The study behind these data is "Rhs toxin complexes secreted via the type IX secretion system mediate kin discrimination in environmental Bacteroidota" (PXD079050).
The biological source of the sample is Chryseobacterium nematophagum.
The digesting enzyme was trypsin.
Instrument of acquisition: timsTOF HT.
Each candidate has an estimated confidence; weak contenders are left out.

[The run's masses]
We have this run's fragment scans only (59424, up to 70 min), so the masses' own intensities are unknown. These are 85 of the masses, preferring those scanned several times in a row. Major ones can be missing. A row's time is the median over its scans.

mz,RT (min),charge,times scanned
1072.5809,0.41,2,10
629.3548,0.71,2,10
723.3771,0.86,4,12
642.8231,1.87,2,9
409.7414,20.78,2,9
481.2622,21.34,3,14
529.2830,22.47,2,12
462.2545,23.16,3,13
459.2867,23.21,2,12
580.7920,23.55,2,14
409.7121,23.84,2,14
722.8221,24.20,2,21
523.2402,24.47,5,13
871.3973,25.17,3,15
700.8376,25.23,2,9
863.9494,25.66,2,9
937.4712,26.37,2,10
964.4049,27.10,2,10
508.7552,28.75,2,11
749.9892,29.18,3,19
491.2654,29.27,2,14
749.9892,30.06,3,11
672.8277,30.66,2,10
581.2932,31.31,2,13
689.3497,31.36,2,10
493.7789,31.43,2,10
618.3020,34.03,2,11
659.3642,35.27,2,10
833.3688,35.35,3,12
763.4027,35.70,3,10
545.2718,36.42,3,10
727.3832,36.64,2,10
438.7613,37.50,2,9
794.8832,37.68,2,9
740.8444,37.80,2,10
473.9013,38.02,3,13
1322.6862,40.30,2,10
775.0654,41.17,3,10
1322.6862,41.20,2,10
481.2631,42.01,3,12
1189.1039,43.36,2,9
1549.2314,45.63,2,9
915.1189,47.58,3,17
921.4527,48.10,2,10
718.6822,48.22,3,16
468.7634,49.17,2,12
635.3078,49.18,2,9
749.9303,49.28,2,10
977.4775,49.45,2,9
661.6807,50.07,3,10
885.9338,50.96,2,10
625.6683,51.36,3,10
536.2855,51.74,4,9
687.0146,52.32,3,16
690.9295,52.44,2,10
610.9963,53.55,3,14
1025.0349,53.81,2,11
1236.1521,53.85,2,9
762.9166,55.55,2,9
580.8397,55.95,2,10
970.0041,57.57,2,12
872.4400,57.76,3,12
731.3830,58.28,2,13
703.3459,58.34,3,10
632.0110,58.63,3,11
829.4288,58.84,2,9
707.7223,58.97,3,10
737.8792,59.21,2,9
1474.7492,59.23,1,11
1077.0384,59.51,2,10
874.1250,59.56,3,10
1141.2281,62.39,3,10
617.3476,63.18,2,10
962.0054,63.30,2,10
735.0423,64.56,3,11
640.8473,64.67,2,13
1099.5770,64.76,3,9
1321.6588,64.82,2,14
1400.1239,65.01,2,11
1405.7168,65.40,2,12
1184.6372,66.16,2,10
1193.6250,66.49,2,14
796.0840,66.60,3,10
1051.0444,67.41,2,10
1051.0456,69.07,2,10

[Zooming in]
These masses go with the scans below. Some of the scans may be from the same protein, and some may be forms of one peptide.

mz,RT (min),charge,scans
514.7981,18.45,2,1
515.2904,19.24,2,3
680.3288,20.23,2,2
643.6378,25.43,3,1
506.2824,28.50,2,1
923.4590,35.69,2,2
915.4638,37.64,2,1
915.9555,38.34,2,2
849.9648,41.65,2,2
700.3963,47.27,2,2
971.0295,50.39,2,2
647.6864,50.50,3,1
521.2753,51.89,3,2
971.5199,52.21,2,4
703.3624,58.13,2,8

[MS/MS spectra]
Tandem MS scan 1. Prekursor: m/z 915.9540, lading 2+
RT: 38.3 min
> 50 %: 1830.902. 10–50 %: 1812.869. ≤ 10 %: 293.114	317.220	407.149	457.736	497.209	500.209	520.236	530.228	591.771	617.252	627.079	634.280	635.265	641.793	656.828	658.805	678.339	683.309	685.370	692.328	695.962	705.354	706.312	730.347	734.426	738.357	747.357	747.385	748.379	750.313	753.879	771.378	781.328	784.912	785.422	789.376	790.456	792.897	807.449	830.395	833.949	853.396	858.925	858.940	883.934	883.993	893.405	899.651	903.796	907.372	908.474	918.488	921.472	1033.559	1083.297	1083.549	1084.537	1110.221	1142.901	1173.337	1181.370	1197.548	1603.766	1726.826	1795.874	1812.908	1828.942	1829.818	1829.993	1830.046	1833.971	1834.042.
Ions assigned: 317.220 is y3 +IGK, 678.339 is y6 +ETM, 921.472 is y8 +DK, 1084.537 is y9 +Y, 1603.766 is y13, 858.925 is y14²⁺ +L, 520.236 is b4, 634.280 is b5 +N, 747.357 is b6 +I, 641.793 is b10²⁺, 692.328 is b11²⁺ +T, 617.252 is b5-NH3, 730.347 is b6-NH3, 893.405 is b7-NH3, 683.309 is b11-H2O²⁺
Best hit: NLYQ(+0.98)NIYDKETMIGK - 0.95
Protein: Uncharacterized protein (D1632_16755, A0A3M7L7H2)

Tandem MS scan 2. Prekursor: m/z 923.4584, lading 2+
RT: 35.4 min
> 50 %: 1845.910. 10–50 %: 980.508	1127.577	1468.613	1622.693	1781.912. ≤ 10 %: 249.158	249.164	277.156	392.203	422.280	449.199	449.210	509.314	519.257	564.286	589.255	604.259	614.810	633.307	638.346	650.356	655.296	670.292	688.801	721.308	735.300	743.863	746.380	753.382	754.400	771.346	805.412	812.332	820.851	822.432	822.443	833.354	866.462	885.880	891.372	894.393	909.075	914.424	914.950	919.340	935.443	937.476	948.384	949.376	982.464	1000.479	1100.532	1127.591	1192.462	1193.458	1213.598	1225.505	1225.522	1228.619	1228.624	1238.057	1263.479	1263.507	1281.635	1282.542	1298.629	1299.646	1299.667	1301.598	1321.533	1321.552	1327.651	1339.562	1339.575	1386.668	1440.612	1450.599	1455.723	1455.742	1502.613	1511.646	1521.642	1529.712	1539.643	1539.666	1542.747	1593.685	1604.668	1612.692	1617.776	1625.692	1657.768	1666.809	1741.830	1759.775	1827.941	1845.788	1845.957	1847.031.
Ions assigned: 822.443 is y7, 937.476 is y8 +D, 1100.532 is y9 +Y, 1213.598 is y10 +I, 1327.651 is y11 +N, 1455.723 is y12 +Q, 519.257 is b4, 633.307 is b5 +N, 746.380 is b6 +I, 1281.635 is b10, 1529.712 is b12 +TM(+15.99), 805.412 is y7-NH3, 914.950 is parent-NH3²⁺, 1845.910 is parent
Best hit: NLYQNIYDKETM(+15.99)IGK - 0.90
Protein: Uncharacterized protein (D1632_16755, A0A3M7L7H2)

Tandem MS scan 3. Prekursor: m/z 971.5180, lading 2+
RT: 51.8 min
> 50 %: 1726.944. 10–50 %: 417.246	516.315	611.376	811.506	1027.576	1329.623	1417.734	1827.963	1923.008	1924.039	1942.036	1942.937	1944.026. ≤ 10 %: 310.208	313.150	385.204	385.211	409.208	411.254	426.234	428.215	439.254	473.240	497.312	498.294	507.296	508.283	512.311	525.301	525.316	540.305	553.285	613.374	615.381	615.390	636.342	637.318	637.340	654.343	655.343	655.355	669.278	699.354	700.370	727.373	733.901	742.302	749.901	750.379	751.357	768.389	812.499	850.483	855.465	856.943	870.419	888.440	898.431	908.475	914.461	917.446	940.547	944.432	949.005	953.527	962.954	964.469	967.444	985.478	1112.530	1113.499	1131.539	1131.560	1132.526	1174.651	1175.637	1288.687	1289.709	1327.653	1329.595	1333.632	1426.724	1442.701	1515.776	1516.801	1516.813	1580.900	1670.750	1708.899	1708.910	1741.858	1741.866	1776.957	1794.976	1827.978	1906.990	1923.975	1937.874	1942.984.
Ions assigned: 417.246 is y3 +RLE, 516.315 is y4 +V, 615.381 is y5 +V, 811.506 is y7 +PV, 940.547 is y8 +Q(+0.98), 1027.576 is y9 +S, 1174.651 is y10 +F, 1288.687 is y11 +N, 1417.734 is y12 +E, 1516.801 is y13 +V, 1726.944 is y15 +PI, 1827.978 is y16 +T, 313.150 is b3 +NTP, 426.234 is b4 +I, 525.301 is b5 +V, 654.343 is b6 +E, 768.389 is b7 +N, 1131.539 is b10 +FSQ(+0.98), 1327.653 is b12 +PV, 1426.724 is b13 +V, 1794.976 is b16 +VRL, 700.370 is y12-H2O²⁺, 749.901 is y13-H2O²⁺, 1708.910 is y15-H2O, 855.465 is y15-NH3²⁺, 409.208 is b4-NH3, 507.296 is b5-H2O, 508.283 is b5-NH3, 636.342 is b6-H2O, 637.318 is b6-NH3, 750.379 is b7-H2O, 751.357 is b7-NH3, 898.431 is b8-NH3, 1776.957 is b16-H2O, 497.312 is a5, 1942.036 is parent, 439.254 is int. PIVE
Best hit: NTPIVENFSQ(+0.98)PVVVRLE - 0.99
Protein: Uncharacterized protein (D1632_16755, A0A3M7L7H2)

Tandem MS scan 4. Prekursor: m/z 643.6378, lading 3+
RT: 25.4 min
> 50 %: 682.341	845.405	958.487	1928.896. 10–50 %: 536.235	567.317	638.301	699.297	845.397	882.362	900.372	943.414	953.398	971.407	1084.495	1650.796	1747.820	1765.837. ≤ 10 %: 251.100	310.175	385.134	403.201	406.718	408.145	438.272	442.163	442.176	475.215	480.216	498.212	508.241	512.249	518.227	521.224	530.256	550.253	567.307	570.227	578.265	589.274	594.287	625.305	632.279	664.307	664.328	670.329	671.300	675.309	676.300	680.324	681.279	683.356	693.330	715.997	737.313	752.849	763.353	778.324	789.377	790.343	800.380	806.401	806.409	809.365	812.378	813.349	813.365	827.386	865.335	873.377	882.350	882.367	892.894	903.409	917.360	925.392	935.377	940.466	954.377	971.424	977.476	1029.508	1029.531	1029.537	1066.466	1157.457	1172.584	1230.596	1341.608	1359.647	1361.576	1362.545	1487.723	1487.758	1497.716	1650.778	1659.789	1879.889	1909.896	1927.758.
Ions assigned: 310.175 is y2 +YK, 438.272 is y3 +K, 567.317 is y4 +E, 682.341 is y5 +D, 845.405 is y6 +Y, 958.487 is y7 +L, 1029.531 is y8 +A, 1230.596 is y10 +NS, 1359.647 is y11 +E, 680.324 is y11²⁺, 1487.723 is y12 +K, 1650.796 is y13 +Y, 1765.837 is y14 +D, 442.163 is b3 +YDY, 699.297 is b5 +KE, 813.349 is b6 +N, 900.372 is b7 +S, 971.407 is b8 +A, 1084.495 is b9 +L, 664.328 is y5-H2O, 827.386 is y6-H2O, 940.466 is y7-H2O, 1341.608 is y11-H2O, 1747.820 is y14-H2O, 681.279 is b5-H2O, 882.362 is b7-H2O, 442.176 is b7-NH3²⁺, 953.398 is b8-H2O, 954.377 is b8-NH3, 1066.466 is b9-H2O, 737.313 is b12-H2O²⁺, 251.100 is a2, 671.300 is a5, 943.414 is a8, 1928.896 is parent, 521.224 is int. LYDE, 536.235 is int. DYKE
Best hit: YDYKENSALYDEKYK - 0.99
Protein: Uncharacterized protein (D1632_16755, A0A3M7L7H2)

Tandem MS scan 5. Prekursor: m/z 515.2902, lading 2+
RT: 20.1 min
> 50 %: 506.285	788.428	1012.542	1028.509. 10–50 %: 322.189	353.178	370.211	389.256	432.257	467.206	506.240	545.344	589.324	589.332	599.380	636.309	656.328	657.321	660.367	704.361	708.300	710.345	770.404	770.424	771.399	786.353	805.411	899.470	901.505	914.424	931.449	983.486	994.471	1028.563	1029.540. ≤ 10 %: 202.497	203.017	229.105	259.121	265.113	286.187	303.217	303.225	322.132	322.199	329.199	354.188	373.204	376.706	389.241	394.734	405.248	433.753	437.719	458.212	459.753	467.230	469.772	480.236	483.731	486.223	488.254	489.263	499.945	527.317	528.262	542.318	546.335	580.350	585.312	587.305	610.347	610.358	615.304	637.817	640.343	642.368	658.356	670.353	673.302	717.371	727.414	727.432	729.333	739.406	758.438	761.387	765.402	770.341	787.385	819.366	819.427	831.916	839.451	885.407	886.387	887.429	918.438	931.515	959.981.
Ions assigned: 303.217 is y2 +KR, 432.257 is y3 +Q(+0.98), 545.344 is y4 +L, 660.367 is y5 +D, 788.428 is y6 +Q, 901.505 is y7 +L, 370.211 is b3 +QLQ, 286.187 is y2-NH3, 642.368 is y5-H2O, 770.424 is y6-H2O, 771.399 is y6-NH3, 353.178 is b3-NH3, 467.230 is b4-H2O, 710.345 is b6-NH3, 506.285 is parent-H2O²⁺, 486.223 is int. QDLQ(+0.98)
Best hit: QLQDLQ(+0.98)KR - 0.99
Protein: Uncharacterized protein (D1632_16755, A0A3M7L7H2)

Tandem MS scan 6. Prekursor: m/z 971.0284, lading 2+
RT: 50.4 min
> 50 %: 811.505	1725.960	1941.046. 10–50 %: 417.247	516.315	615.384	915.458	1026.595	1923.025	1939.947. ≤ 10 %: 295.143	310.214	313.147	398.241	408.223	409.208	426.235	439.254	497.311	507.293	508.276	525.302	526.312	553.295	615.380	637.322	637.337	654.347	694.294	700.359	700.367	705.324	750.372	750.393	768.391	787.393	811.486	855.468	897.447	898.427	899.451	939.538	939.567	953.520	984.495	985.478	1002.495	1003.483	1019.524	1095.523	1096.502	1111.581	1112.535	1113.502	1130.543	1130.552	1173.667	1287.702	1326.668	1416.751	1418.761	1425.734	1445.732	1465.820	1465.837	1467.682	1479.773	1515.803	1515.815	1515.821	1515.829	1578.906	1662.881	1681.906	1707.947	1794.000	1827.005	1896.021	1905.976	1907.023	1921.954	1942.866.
Relative to scan 3, this peptide measures about 0.98 Da lighter. Recurring here: scan 3's b4, b5, b6, b7, y3, y4, y5 and y7. Shifted by that mass: that scan's b10 to 1130.543, b12 to 1326.668, b13 to 1425.734, b16 to 1794.000, y8 to 939.567.
Ions assigned: 417.247 is y3 +RLE, 516.315 is y4 +V, 615.384 is y5 +V, 811.505 is y7 +PV, 939.567 is y8 +Q, 1026.595 is y9 +S, 1173.667 is y10 +F, 1287.702 is y11 +N, 1416.751 is y12 +E, 1515.815 is y13 +V, 1725.960 is y15 +PI, 1827.005 is y16 +T, 313.147 is b3 +NTP, 426.235 is b4 +I, 525.302 is b5 +V, 654.347 is b6 +E, 768.391 is b7 +N, 915.458 is b8 +F, 1002.495 is b9 +S, 1130.543 is b10 +Q, 1326.668 is b12 +PV, 1425.734 is b13 +V, 1794.000 is b16 +VRL, 700.367 is y12-NH3²⁺, 1707.947 is y15-H2O, 295.143 is b3-H2O, 408.223 is b4-H2O, 409.208 is b4-NH3, 507.293 is b5-H2O, 508.276 is b5-NH3, 637.322 is b6-NH3, 750.372 is b7-H2O, 897.447 is b8-H2O, 898.427 is b8-NH3, 1112.535 is b10-H2O, 1662.881 is b15-H2O, 398.241 is a4, 497.311 is a5, 1941.046 is parent, 310.214 is int. PIV, 439.254 is int. PIVE, 553.295 is int. PIVEN
Best hit: NTPIVENFSQPVVVRLE - 0.99
Protein: Uncharacterized protein (D1632_16755, A0A3M7L7H2)

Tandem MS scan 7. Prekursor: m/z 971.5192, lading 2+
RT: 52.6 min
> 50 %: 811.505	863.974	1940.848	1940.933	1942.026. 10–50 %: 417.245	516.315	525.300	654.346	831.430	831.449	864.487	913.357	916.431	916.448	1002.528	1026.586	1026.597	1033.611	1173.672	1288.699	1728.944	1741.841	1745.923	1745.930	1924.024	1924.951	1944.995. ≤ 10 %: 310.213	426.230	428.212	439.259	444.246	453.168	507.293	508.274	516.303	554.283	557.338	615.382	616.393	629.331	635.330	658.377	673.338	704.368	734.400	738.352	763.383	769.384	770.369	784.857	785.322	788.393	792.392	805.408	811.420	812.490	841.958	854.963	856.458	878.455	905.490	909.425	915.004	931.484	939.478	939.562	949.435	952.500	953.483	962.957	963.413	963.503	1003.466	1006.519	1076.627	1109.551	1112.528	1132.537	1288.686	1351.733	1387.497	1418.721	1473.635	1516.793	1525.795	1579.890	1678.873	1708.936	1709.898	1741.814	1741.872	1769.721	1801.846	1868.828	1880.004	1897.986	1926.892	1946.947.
Same precursor as scan 3. A modification may sit on another residue here, which would move the fragments between the two sites. Shared peaks include scan 3's b5, b6, y3, y4, y5, y7, y11 and y13.
Ions assigned: 417.245 is y3 +RLE, 516.315 is y4 +V, 615.382 is y5 +V, 811.505 is y7 +PV, 939.562 is y8 +Q, 1026.597 is y9 +S, 1173.672 is y10 +F, 1288.686 is y11 +N(+0.98), 1516.793 is y13 +VE, 863.974 is y15²⁺ +PI, 426.230 is b4, 525.300 is b5 +V, 654.346 is b6 +E, 769.384 is b7 +N(+0.98), 916.448 is b8 +F, 1003.466 is b9 +S, 1525.795 is b14, 1708.936 is y15-H2O, 1709.898 is y15-NH3, 854.963 is y15-H2O²⁺, 905.490 is y16-H2O²⁺, 507.293 is b5-H2O, 508.274 is b5-NH3, 1942.026 is parent, 310.213 is int. PIV, 439.259 is int. PIVE, 554.283 is int. PIVEN(+0.98)
Best hit: NTPIVEN(+0.98)FSQPVVVRLE - 0.99
Protein: Uncharacterized protein (D1632_16755, A0A3M7L7H2)

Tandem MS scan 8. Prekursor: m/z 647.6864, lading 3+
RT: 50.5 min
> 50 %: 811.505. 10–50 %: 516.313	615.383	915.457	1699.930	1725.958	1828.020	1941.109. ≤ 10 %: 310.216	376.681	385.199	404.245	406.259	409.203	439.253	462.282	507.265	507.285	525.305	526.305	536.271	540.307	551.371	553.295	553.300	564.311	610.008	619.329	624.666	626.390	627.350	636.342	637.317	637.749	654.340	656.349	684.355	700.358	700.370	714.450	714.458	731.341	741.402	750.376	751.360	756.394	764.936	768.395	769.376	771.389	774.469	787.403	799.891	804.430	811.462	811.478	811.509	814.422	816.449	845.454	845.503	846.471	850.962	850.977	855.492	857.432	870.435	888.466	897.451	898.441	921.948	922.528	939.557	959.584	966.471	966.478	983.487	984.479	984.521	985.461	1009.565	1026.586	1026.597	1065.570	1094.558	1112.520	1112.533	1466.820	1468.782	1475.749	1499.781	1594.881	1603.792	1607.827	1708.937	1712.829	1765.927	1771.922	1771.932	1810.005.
Same neutral mass as scan 6, in a different charge state and at about the same time. Recurring here: scan 6's b7, b8, y4, y5, y7, y8, y9 and y15.
Ions assigned: 516.313 is y4, 615.383 is y5 +V, 714.450 is y6 +V, 811.505 is y7 +P, 406.259 is y7²⁺, 939.557 is y8 +Q, 1026.597 is y9 +S, 1725.958 is y15, 525.305 is b5, 654.340 is b6 +E, 768.395 is b7 +N, 915.457 is b8 +F, 922.528 is y8-NH3, 1009.565 is y9-NH3, 700.370 is y12-NH3²⁺, 1708.937 is y15-NH3, 1810.005 is y16-NH3, 409.203 is b4-NH3, 507.285 is b5-H2O, 636.342 is b6-H2O, 637.317 is b6-NH3, 750.376 is b7-H2O, 751.360 is b7-NH3, 897.451 is b8-H2O, 898.441 is b8-NH3, 984.479 is b9-H2O, 985.461 is b9-NH3, 1112.533 is b10-H2O, 310.216 is int. PIV, 439.253 is int. PIVE, 551.371 is int. PVVVR, 553.300 is int. PIVEN
Best hit: NTPIVENFSQPVVVRLE - 0.99
Protein: Uncharacterized protein (D1632_16755, A0A3M7L7H2)
Probable co-eluting peptide: IKGDNIDNILAKIEAVSK, charge 3, m/z 647.71; its peaks: 756.394 is b7, 774.469 is y7, 870.435 is b8, 1699.930 is y16, 1828.020 is y17

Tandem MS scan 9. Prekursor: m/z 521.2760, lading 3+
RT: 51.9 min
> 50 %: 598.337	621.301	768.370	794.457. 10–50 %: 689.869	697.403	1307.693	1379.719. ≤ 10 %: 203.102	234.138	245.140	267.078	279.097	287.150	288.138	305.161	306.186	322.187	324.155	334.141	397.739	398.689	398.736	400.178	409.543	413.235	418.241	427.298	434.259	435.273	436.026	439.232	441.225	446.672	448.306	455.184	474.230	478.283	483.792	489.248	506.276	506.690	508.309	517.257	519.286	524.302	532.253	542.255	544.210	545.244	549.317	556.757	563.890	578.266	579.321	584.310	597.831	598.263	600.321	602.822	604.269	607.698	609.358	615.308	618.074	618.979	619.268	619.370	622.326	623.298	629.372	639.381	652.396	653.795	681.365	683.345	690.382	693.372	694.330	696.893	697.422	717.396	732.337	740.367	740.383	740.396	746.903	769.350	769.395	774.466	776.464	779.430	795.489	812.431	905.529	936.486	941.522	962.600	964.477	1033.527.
Ions assigned: 322.187 is y2 +FR, 435.273 is y3 +L, 598.337 is y4 +Y, 697.403 is y5 +V, 794.457 is y6 +P, 397.739 is y6²⁺, 941.522 is y7 +F, 506.276 is b4, 621.301 is b5 +D, 768.370 is b6 +F, 964.477 is b8 +PV, 305.161 is y2-NH3, 418.241 is y3-NH3, 287.150 is b2-NH3, 489.248 is b4-NH3, 604.269 is b5-NH3, 474.230 is b8-NH3²⁺, 203.102 is int. TT
Best hit: RFTTDFPVYLFR - 0.99
Protein: Uncharacterized protein (D1632_16755, A0A3M7L7H2)

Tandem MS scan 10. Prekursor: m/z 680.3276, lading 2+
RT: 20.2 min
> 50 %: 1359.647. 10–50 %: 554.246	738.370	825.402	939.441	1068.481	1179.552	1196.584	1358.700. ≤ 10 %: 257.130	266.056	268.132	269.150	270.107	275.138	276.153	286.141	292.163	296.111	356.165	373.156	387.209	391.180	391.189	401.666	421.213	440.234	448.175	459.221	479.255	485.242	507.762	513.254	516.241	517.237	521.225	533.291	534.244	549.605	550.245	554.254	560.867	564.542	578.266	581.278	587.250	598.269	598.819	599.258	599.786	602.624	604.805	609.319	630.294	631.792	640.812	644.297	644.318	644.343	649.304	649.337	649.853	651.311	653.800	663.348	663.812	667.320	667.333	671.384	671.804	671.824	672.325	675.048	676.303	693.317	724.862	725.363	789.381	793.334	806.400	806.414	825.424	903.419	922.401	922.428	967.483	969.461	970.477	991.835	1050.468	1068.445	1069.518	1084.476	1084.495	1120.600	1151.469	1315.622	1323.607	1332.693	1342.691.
Ions assigned: 276.153 is y2 +EK, 391.180 is y3 +D, 554.246 is y4 +Y, 667.333 is y5 +L, 738.370 is y6 +A, 825.402 is y7 +S, 939.441 is y8 +N, 1068.481 is y9 +E, 1196.584 is y10 +K, 292.163 is b2 +YK, 421.213 is b3 +E, 693.317 is b6 +NSA, 806.400 is b7 +L, 969.461 is b8 +Y, 485.242 is b8²⁺, 1084.495 is b9 +D, 922.428 is y8-NH3, 1050.468 is y9-H2O, 1179.552 is y10-NH3, 275.138 is b2-NH3, 517.237 is b4-H2O, 676.303 is b6-NH3, 789.381 is b7-NH3, 534.244 is b9-NH3²⁺, 598.269 is b10-H2O²⁺, 671.804 is parent-NH3²⁺, 1359.647 is parent, 459.221 is int. KENS, 521.225 is int. LYDE
Best hit: YKENSALYDEK - 0.99
Protein: Uncharacterized protein (D1632_16755, A0A3M7L7H2)

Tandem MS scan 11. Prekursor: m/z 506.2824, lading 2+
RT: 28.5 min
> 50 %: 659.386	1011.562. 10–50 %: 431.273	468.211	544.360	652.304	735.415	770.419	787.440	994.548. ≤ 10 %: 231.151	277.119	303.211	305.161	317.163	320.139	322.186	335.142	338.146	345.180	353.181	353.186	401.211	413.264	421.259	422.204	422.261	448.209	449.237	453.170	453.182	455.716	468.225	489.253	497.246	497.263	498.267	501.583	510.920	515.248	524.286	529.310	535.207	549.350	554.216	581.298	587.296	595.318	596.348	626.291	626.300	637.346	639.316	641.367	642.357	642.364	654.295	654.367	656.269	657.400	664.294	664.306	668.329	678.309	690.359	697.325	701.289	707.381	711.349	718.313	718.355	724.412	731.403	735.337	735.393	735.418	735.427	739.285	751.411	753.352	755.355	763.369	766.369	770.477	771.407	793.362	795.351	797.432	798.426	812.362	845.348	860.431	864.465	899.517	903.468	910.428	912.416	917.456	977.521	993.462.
Ions assigned: 303.211 is y2 +KR, 431.273 is y3 +Q, 544.360 is y4 +L, 659.386 is y5 +D, 787.440 is y6 +Q, 353.181 is b3 +(-17.03)-QLQ, 468.211 is b4 +D, 581.298 is b5 +L, 413.264 is y3-H2O, 641.367 is y5-H2O, 642.357 is y5-NH3, 770.419 is y6-NH3, 1011.562 is parent
Best hit: (-17.03)-QLQDLQKR - 0.99
Protein: Uncharacterized protein (D1632_16755, A0A3M7L7H2)

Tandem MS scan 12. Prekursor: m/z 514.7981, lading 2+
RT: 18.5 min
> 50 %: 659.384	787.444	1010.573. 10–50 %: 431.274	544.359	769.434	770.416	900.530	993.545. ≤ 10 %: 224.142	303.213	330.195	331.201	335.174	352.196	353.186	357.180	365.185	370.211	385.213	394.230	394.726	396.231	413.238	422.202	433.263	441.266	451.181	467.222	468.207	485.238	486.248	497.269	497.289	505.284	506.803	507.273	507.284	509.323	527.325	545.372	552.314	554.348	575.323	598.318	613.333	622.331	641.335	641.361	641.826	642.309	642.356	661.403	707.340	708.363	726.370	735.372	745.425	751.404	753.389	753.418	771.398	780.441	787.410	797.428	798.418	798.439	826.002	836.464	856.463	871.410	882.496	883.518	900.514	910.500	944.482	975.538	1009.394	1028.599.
Against scan 5, the neutral mass is about 0.98 Da lighter. The peaks in common include scan 5's b3 and y2. Moved by the same mass: that scan's y3 to 431.274, y4 to 544.359, y5 to 659.384, y6 to 787.444, y7 to 900.530.
Ions assigned: 303.213 is y2 +KR, 431.274 is y3 +Q, 544.359 is y4 +L, 659.384 is y5 +D, 330.195 is y5²⁺, 787.444 is y6 +Q, 394.230 is y6²⁺, 900.530 is y7 +L, 370.211 is b3 +QLQ, 485.238 is b4 +D, 598.318 is b5 +L, 726.370 is b6 +Q, 527.325 is y4-NH3, 642.356 is y5-NH3, 769.434 is y6-H2O, 770.416 is y6-NH3, 224.142 is b2-H2O, 352.196 is b3-H2O, 353.186 is b3-NH3, 467.222 is b4-H2O, 468.207 is b4-NH3, 708.363 is b6-H2O, 836.464 is b7-H2O, 357.180 is int. LQD
Best hit: QLQDLQKR - 0.99
Protein: Uncharacterized protein (D1632_16755, A0A3M7L7H2)

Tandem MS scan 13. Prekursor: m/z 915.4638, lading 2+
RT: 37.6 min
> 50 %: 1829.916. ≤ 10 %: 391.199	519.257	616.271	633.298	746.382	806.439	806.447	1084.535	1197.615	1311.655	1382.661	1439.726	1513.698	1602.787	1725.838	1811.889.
Against scan 1, the neutral mass is about 0.98 Da lighter. Shared peaks include that scan's y9. Shifted by that mass: that scan's b4 to 519.257, b5 to 633.298, b6 to 746.382, y13 to 1602.787.
Ions assigned: 806.447 is y7, 1084.535 is y9 +YD, 1197.615 is y10 +I, 1311.655 is y11 +N, 1439.726 is y12 +Q, 1602.787 is y13 +Y, 391.199 is b3 +NLY, 519.257 is b4 +Q, 633.298 is b5 +N, 746.382 is b6 +I, 1382.661 is b11, 1513.698 is b12 +M, 616.271 is b5-NH3, 1829.916 is parent
Best hit: NLYQNIYDKETMIGK - 0.99
Protein: Uncharacterized protein (D1632_16755, A0A3M7L7H2)

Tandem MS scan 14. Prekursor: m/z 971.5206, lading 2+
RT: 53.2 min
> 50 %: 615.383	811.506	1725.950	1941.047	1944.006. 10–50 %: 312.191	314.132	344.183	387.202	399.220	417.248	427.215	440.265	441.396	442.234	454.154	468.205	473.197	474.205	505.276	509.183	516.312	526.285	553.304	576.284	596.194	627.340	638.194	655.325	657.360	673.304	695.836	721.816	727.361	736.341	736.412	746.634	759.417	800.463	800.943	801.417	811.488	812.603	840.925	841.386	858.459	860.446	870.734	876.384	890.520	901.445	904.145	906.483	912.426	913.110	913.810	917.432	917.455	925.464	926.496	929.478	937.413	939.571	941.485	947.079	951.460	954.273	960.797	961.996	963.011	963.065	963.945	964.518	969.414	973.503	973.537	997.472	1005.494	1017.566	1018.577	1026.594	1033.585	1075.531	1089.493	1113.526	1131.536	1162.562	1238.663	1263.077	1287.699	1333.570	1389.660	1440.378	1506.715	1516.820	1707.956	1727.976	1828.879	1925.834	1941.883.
Same precursor as scan 7. A modification may sit on another residue here, which would move the fragments between the two sites. The peaks in common include that scan's y3, y4, y5, y7, y8 and y9.
Ions assigned: 417.248 is y3 +RLE, 516.312 is y4 +V, 615.383 is y5 +V, 811.506 is y7 +PV, 939.571 is y8 +Q, 1026.594 is y9 +S, 1287.699 is y11 +NF, 1725.950 is y15, 314.132 is b3 +N(+0.98)TP, 427.215 is b4 +I, 526.285 is b5 +V, 655.325 is b6 +E, 1131.536 is b10, 1707.956 is y15-H2O, 1113.526 is b10-H2O, 399.220 is a4, 963.011 is parent-NH3²⁺, 312.191 is int. TPI
Best hit: N(+0.98)TPIVENFSQPVVVRLE - 0.95
Protein: Uncharacterized protein (D1632_16755, A0A3M7L7H2)

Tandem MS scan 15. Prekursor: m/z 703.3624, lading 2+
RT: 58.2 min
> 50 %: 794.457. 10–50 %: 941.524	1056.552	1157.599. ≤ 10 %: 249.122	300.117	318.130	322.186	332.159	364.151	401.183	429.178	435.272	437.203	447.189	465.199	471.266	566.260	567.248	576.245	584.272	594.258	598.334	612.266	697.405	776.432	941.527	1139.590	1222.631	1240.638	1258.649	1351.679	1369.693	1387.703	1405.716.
Compared with scan 9, the neutral mass is about 156.10 Da lighter. Shared peaks include that scan's y2, y3, y4, y5, y6 and y7. Shifted by that mass: that scan's b5 to 465.199 (b4 here), b6 to 612.266 (b5 here).
Ions assigned: 322.186 is y2 +FR, 435.272 is y3 +L, 598.334 is y4 +Y, 697.405 is y5 +V, 794.457 is y6 +P, 941.524 is y7 +F, 471.266 is y7²⁺, 1056.552 is y8 +D, 1157.599 is y9 +T, 1258.649 is y10 +T, 249.122 is b2 +FT, 465.199 is b4 +TD, 612.266 is b5 +F, 1139.590 is y9-H2O, 1240.638 is y10-H2O, 332.159 is b3-H2O, 447.189 is b4-H2O, 594.258 is b5-H2O, 437.203 is a4, 584.272 is a5, 1405.716 is parent, 300.117 is int. TTD-H2O, 318.130 is int. TTD, 364.151 is int. TDF
Best hit: FTTDFPVYLFR - 0.99
Protein: Uncharacterized protein (D1632_16755, A0A3M7L7H2)

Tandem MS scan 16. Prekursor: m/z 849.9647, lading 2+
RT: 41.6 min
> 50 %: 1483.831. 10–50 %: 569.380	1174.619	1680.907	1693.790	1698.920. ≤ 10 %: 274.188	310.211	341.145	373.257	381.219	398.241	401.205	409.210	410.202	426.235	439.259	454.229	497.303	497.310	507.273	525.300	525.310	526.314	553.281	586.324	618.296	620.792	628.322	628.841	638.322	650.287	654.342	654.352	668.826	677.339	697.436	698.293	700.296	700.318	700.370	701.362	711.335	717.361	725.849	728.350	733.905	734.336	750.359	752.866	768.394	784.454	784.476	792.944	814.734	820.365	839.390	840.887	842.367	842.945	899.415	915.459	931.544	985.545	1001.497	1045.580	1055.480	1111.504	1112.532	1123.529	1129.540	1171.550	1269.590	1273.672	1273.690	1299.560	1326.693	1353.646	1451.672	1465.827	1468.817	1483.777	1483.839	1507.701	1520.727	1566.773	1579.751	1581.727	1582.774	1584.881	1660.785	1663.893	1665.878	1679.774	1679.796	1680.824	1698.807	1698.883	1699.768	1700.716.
Compared with scan 8, this peptide measures about 242.12 Da lighter. The peaks in common include scan 8's b5, b6, b7 and b8. Moved by the same mass: scan 8's y4 to 274.188 (y2 here), y5 to 373.257 (y3 here), y7 to 569.380 (y5 here), y8 to 697.436 (y6 here), y9 to 784.476 (y7 here).
Ions assigned: 274.188 is y2 +VR, 373.257 is y3 +V, 569.380 is y5 +PV, 697.436 is y6 +Q, 784.476 is y7 +S, 931.544 is y8 +F, 1045.580 is y9 +N, 1174.619 is y10 +E, 1273.690 is y11 +V, 1483.831 is y13 +PI, 1584.881 is y14 +T, 792.944 is y14²⁺, 426.235 is b4, 525.300 is b5 +V, 654.342 is b6 +E, 768.394 is b7 +N, 915.459 is b8 +F, 1326.693 is b12, 628.841 is y11-NH3²⁺, 1465.827 is y13-H2O, 733.905 is y13-NH3²⁺, 409.210 is b4-NH3, 1112.532 is b10-H2O, 398.241 is a4, 497.310 is a5, 1698.920 is parent, 310.211 is int. PIV, 439.259 is int. PIVE, 700.370 is int. PIVENF
Best hit: NTPIVENFSQPVVVR - 0.99
Protein: Uncharacterized protein (D1632_16755, A0A3M7L7H2)

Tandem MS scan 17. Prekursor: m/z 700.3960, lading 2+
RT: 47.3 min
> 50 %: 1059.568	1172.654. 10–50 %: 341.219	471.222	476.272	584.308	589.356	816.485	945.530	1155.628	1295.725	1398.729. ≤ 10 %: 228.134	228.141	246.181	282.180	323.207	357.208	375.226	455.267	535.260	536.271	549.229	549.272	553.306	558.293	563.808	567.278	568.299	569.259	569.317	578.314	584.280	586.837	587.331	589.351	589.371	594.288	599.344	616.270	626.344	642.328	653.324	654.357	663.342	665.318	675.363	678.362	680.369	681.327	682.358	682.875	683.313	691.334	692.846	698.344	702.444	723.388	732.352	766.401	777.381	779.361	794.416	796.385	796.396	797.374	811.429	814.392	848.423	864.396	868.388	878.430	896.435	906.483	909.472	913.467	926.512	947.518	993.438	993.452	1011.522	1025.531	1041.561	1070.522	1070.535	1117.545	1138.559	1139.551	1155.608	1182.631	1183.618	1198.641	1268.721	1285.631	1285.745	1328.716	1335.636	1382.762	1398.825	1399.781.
Ions assigned: 246.181 is y2 +VK, 375.226 is y3 +E, 476.272 is y4 +T, 589.356 is y5 +L, 702.444 is y6 +I, 816.485 is y7 +N, 945.530 is y8 +E, 1059.568 is y9 +N, 1172.654 is y10 +L, 586.837 is y10²⁺, 1285.745 is y11 +L, 228.134 is b2 +NL, 341.219 is b3 +L, 455.267 is b4 +N, 584.308 is b5 +E, 698.344 is b6 +N, 811.429 is b7 +I, 357.208 is y3-H2O, 1041.561 is y9-H2O, 1155.628 is y10-NH3, 578.314 is y10-NH3²⁺, 1268.721 is y11-NH3, 323.207 is b3-H2O, 567.278 is b5-NH3, 681.327 is b6-NH3, 794.416 is b7-NH3, 1399.781 is parent, 471.222 is int. LNEN
Best hit: NLLNENILTEVK - 0.99
Protein: Uncharacterized protein (D1632_16755, A0A3M7L7H2)

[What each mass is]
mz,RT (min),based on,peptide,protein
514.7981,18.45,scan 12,QLQDLQKR,Uncharacterized protein (A0A3M7L7H2)
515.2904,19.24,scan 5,QLQDLQ(+0.98)KR,Uncharacterized protein (A0A3M7L7H2)
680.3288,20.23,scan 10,YKENSALYDEK,Uncharacterized protein (A0A3M7L7H2)
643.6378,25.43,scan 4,YDYKENSALYDEKYK,Uncharacterized protein (A0A3M7L7H2)
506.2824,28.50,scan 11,(-17.03)-QLQDLQKR,Uncharacterized protein (A0A3M7L7H2)
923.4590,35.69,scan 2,NLYQNIYDKETM(+15.99)IGK,Uncharacterized protein (A0A3M7L7H2)
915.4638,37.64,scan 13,NLYQNIYDKETMIGK,Uncharacterized protein (A0A3M7L7H2)
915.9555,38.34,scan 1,NLYQ(+0.98)NIYDKETMIGK,Uncharacterized protein (A0A3M7L7H2)
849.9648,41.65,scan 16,NTPIVENFSQPVVVR,Uncharacterized protein (A0A3M7L7H2)
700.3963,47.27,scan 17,NLLNENILTEVK,Uncharacterized protein (A0A3M7L7H2)
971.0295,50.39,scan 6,NTPIVENFSQPVVVRLE,Uncharacterized protein (A0A3M7L7H2)
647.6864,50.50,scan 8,NTPIVENFSQPVVVRLE,Uncharacterized protein (A0A3M7L7H2)
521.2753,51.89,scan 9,RFTTDFPVYLFR,Uncharacterized protein (A0A3M7L7H2)
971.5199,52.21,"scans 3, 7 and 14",NTPIVENFSQ(+0.98)PVVVRLE,Uncharacterized protein (A0A3M7L7H2)
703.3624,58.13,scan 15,FTTDFPVYLFR,Uncharacterized protein (A0A3M7L7H2)

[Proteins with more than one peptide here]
- Scans 1, 2, 3, 4, 5, 6, 7, 8, 9, 10, 11, 12, 13, 14, 15, 16 and 17: 9 peptides of Uncharacterized protein (D1632_16755, A0A3M7L7H2). These scans cover residues 8-19, 32-46, 58-72, 90-108 and 164-180 of its 180 residues.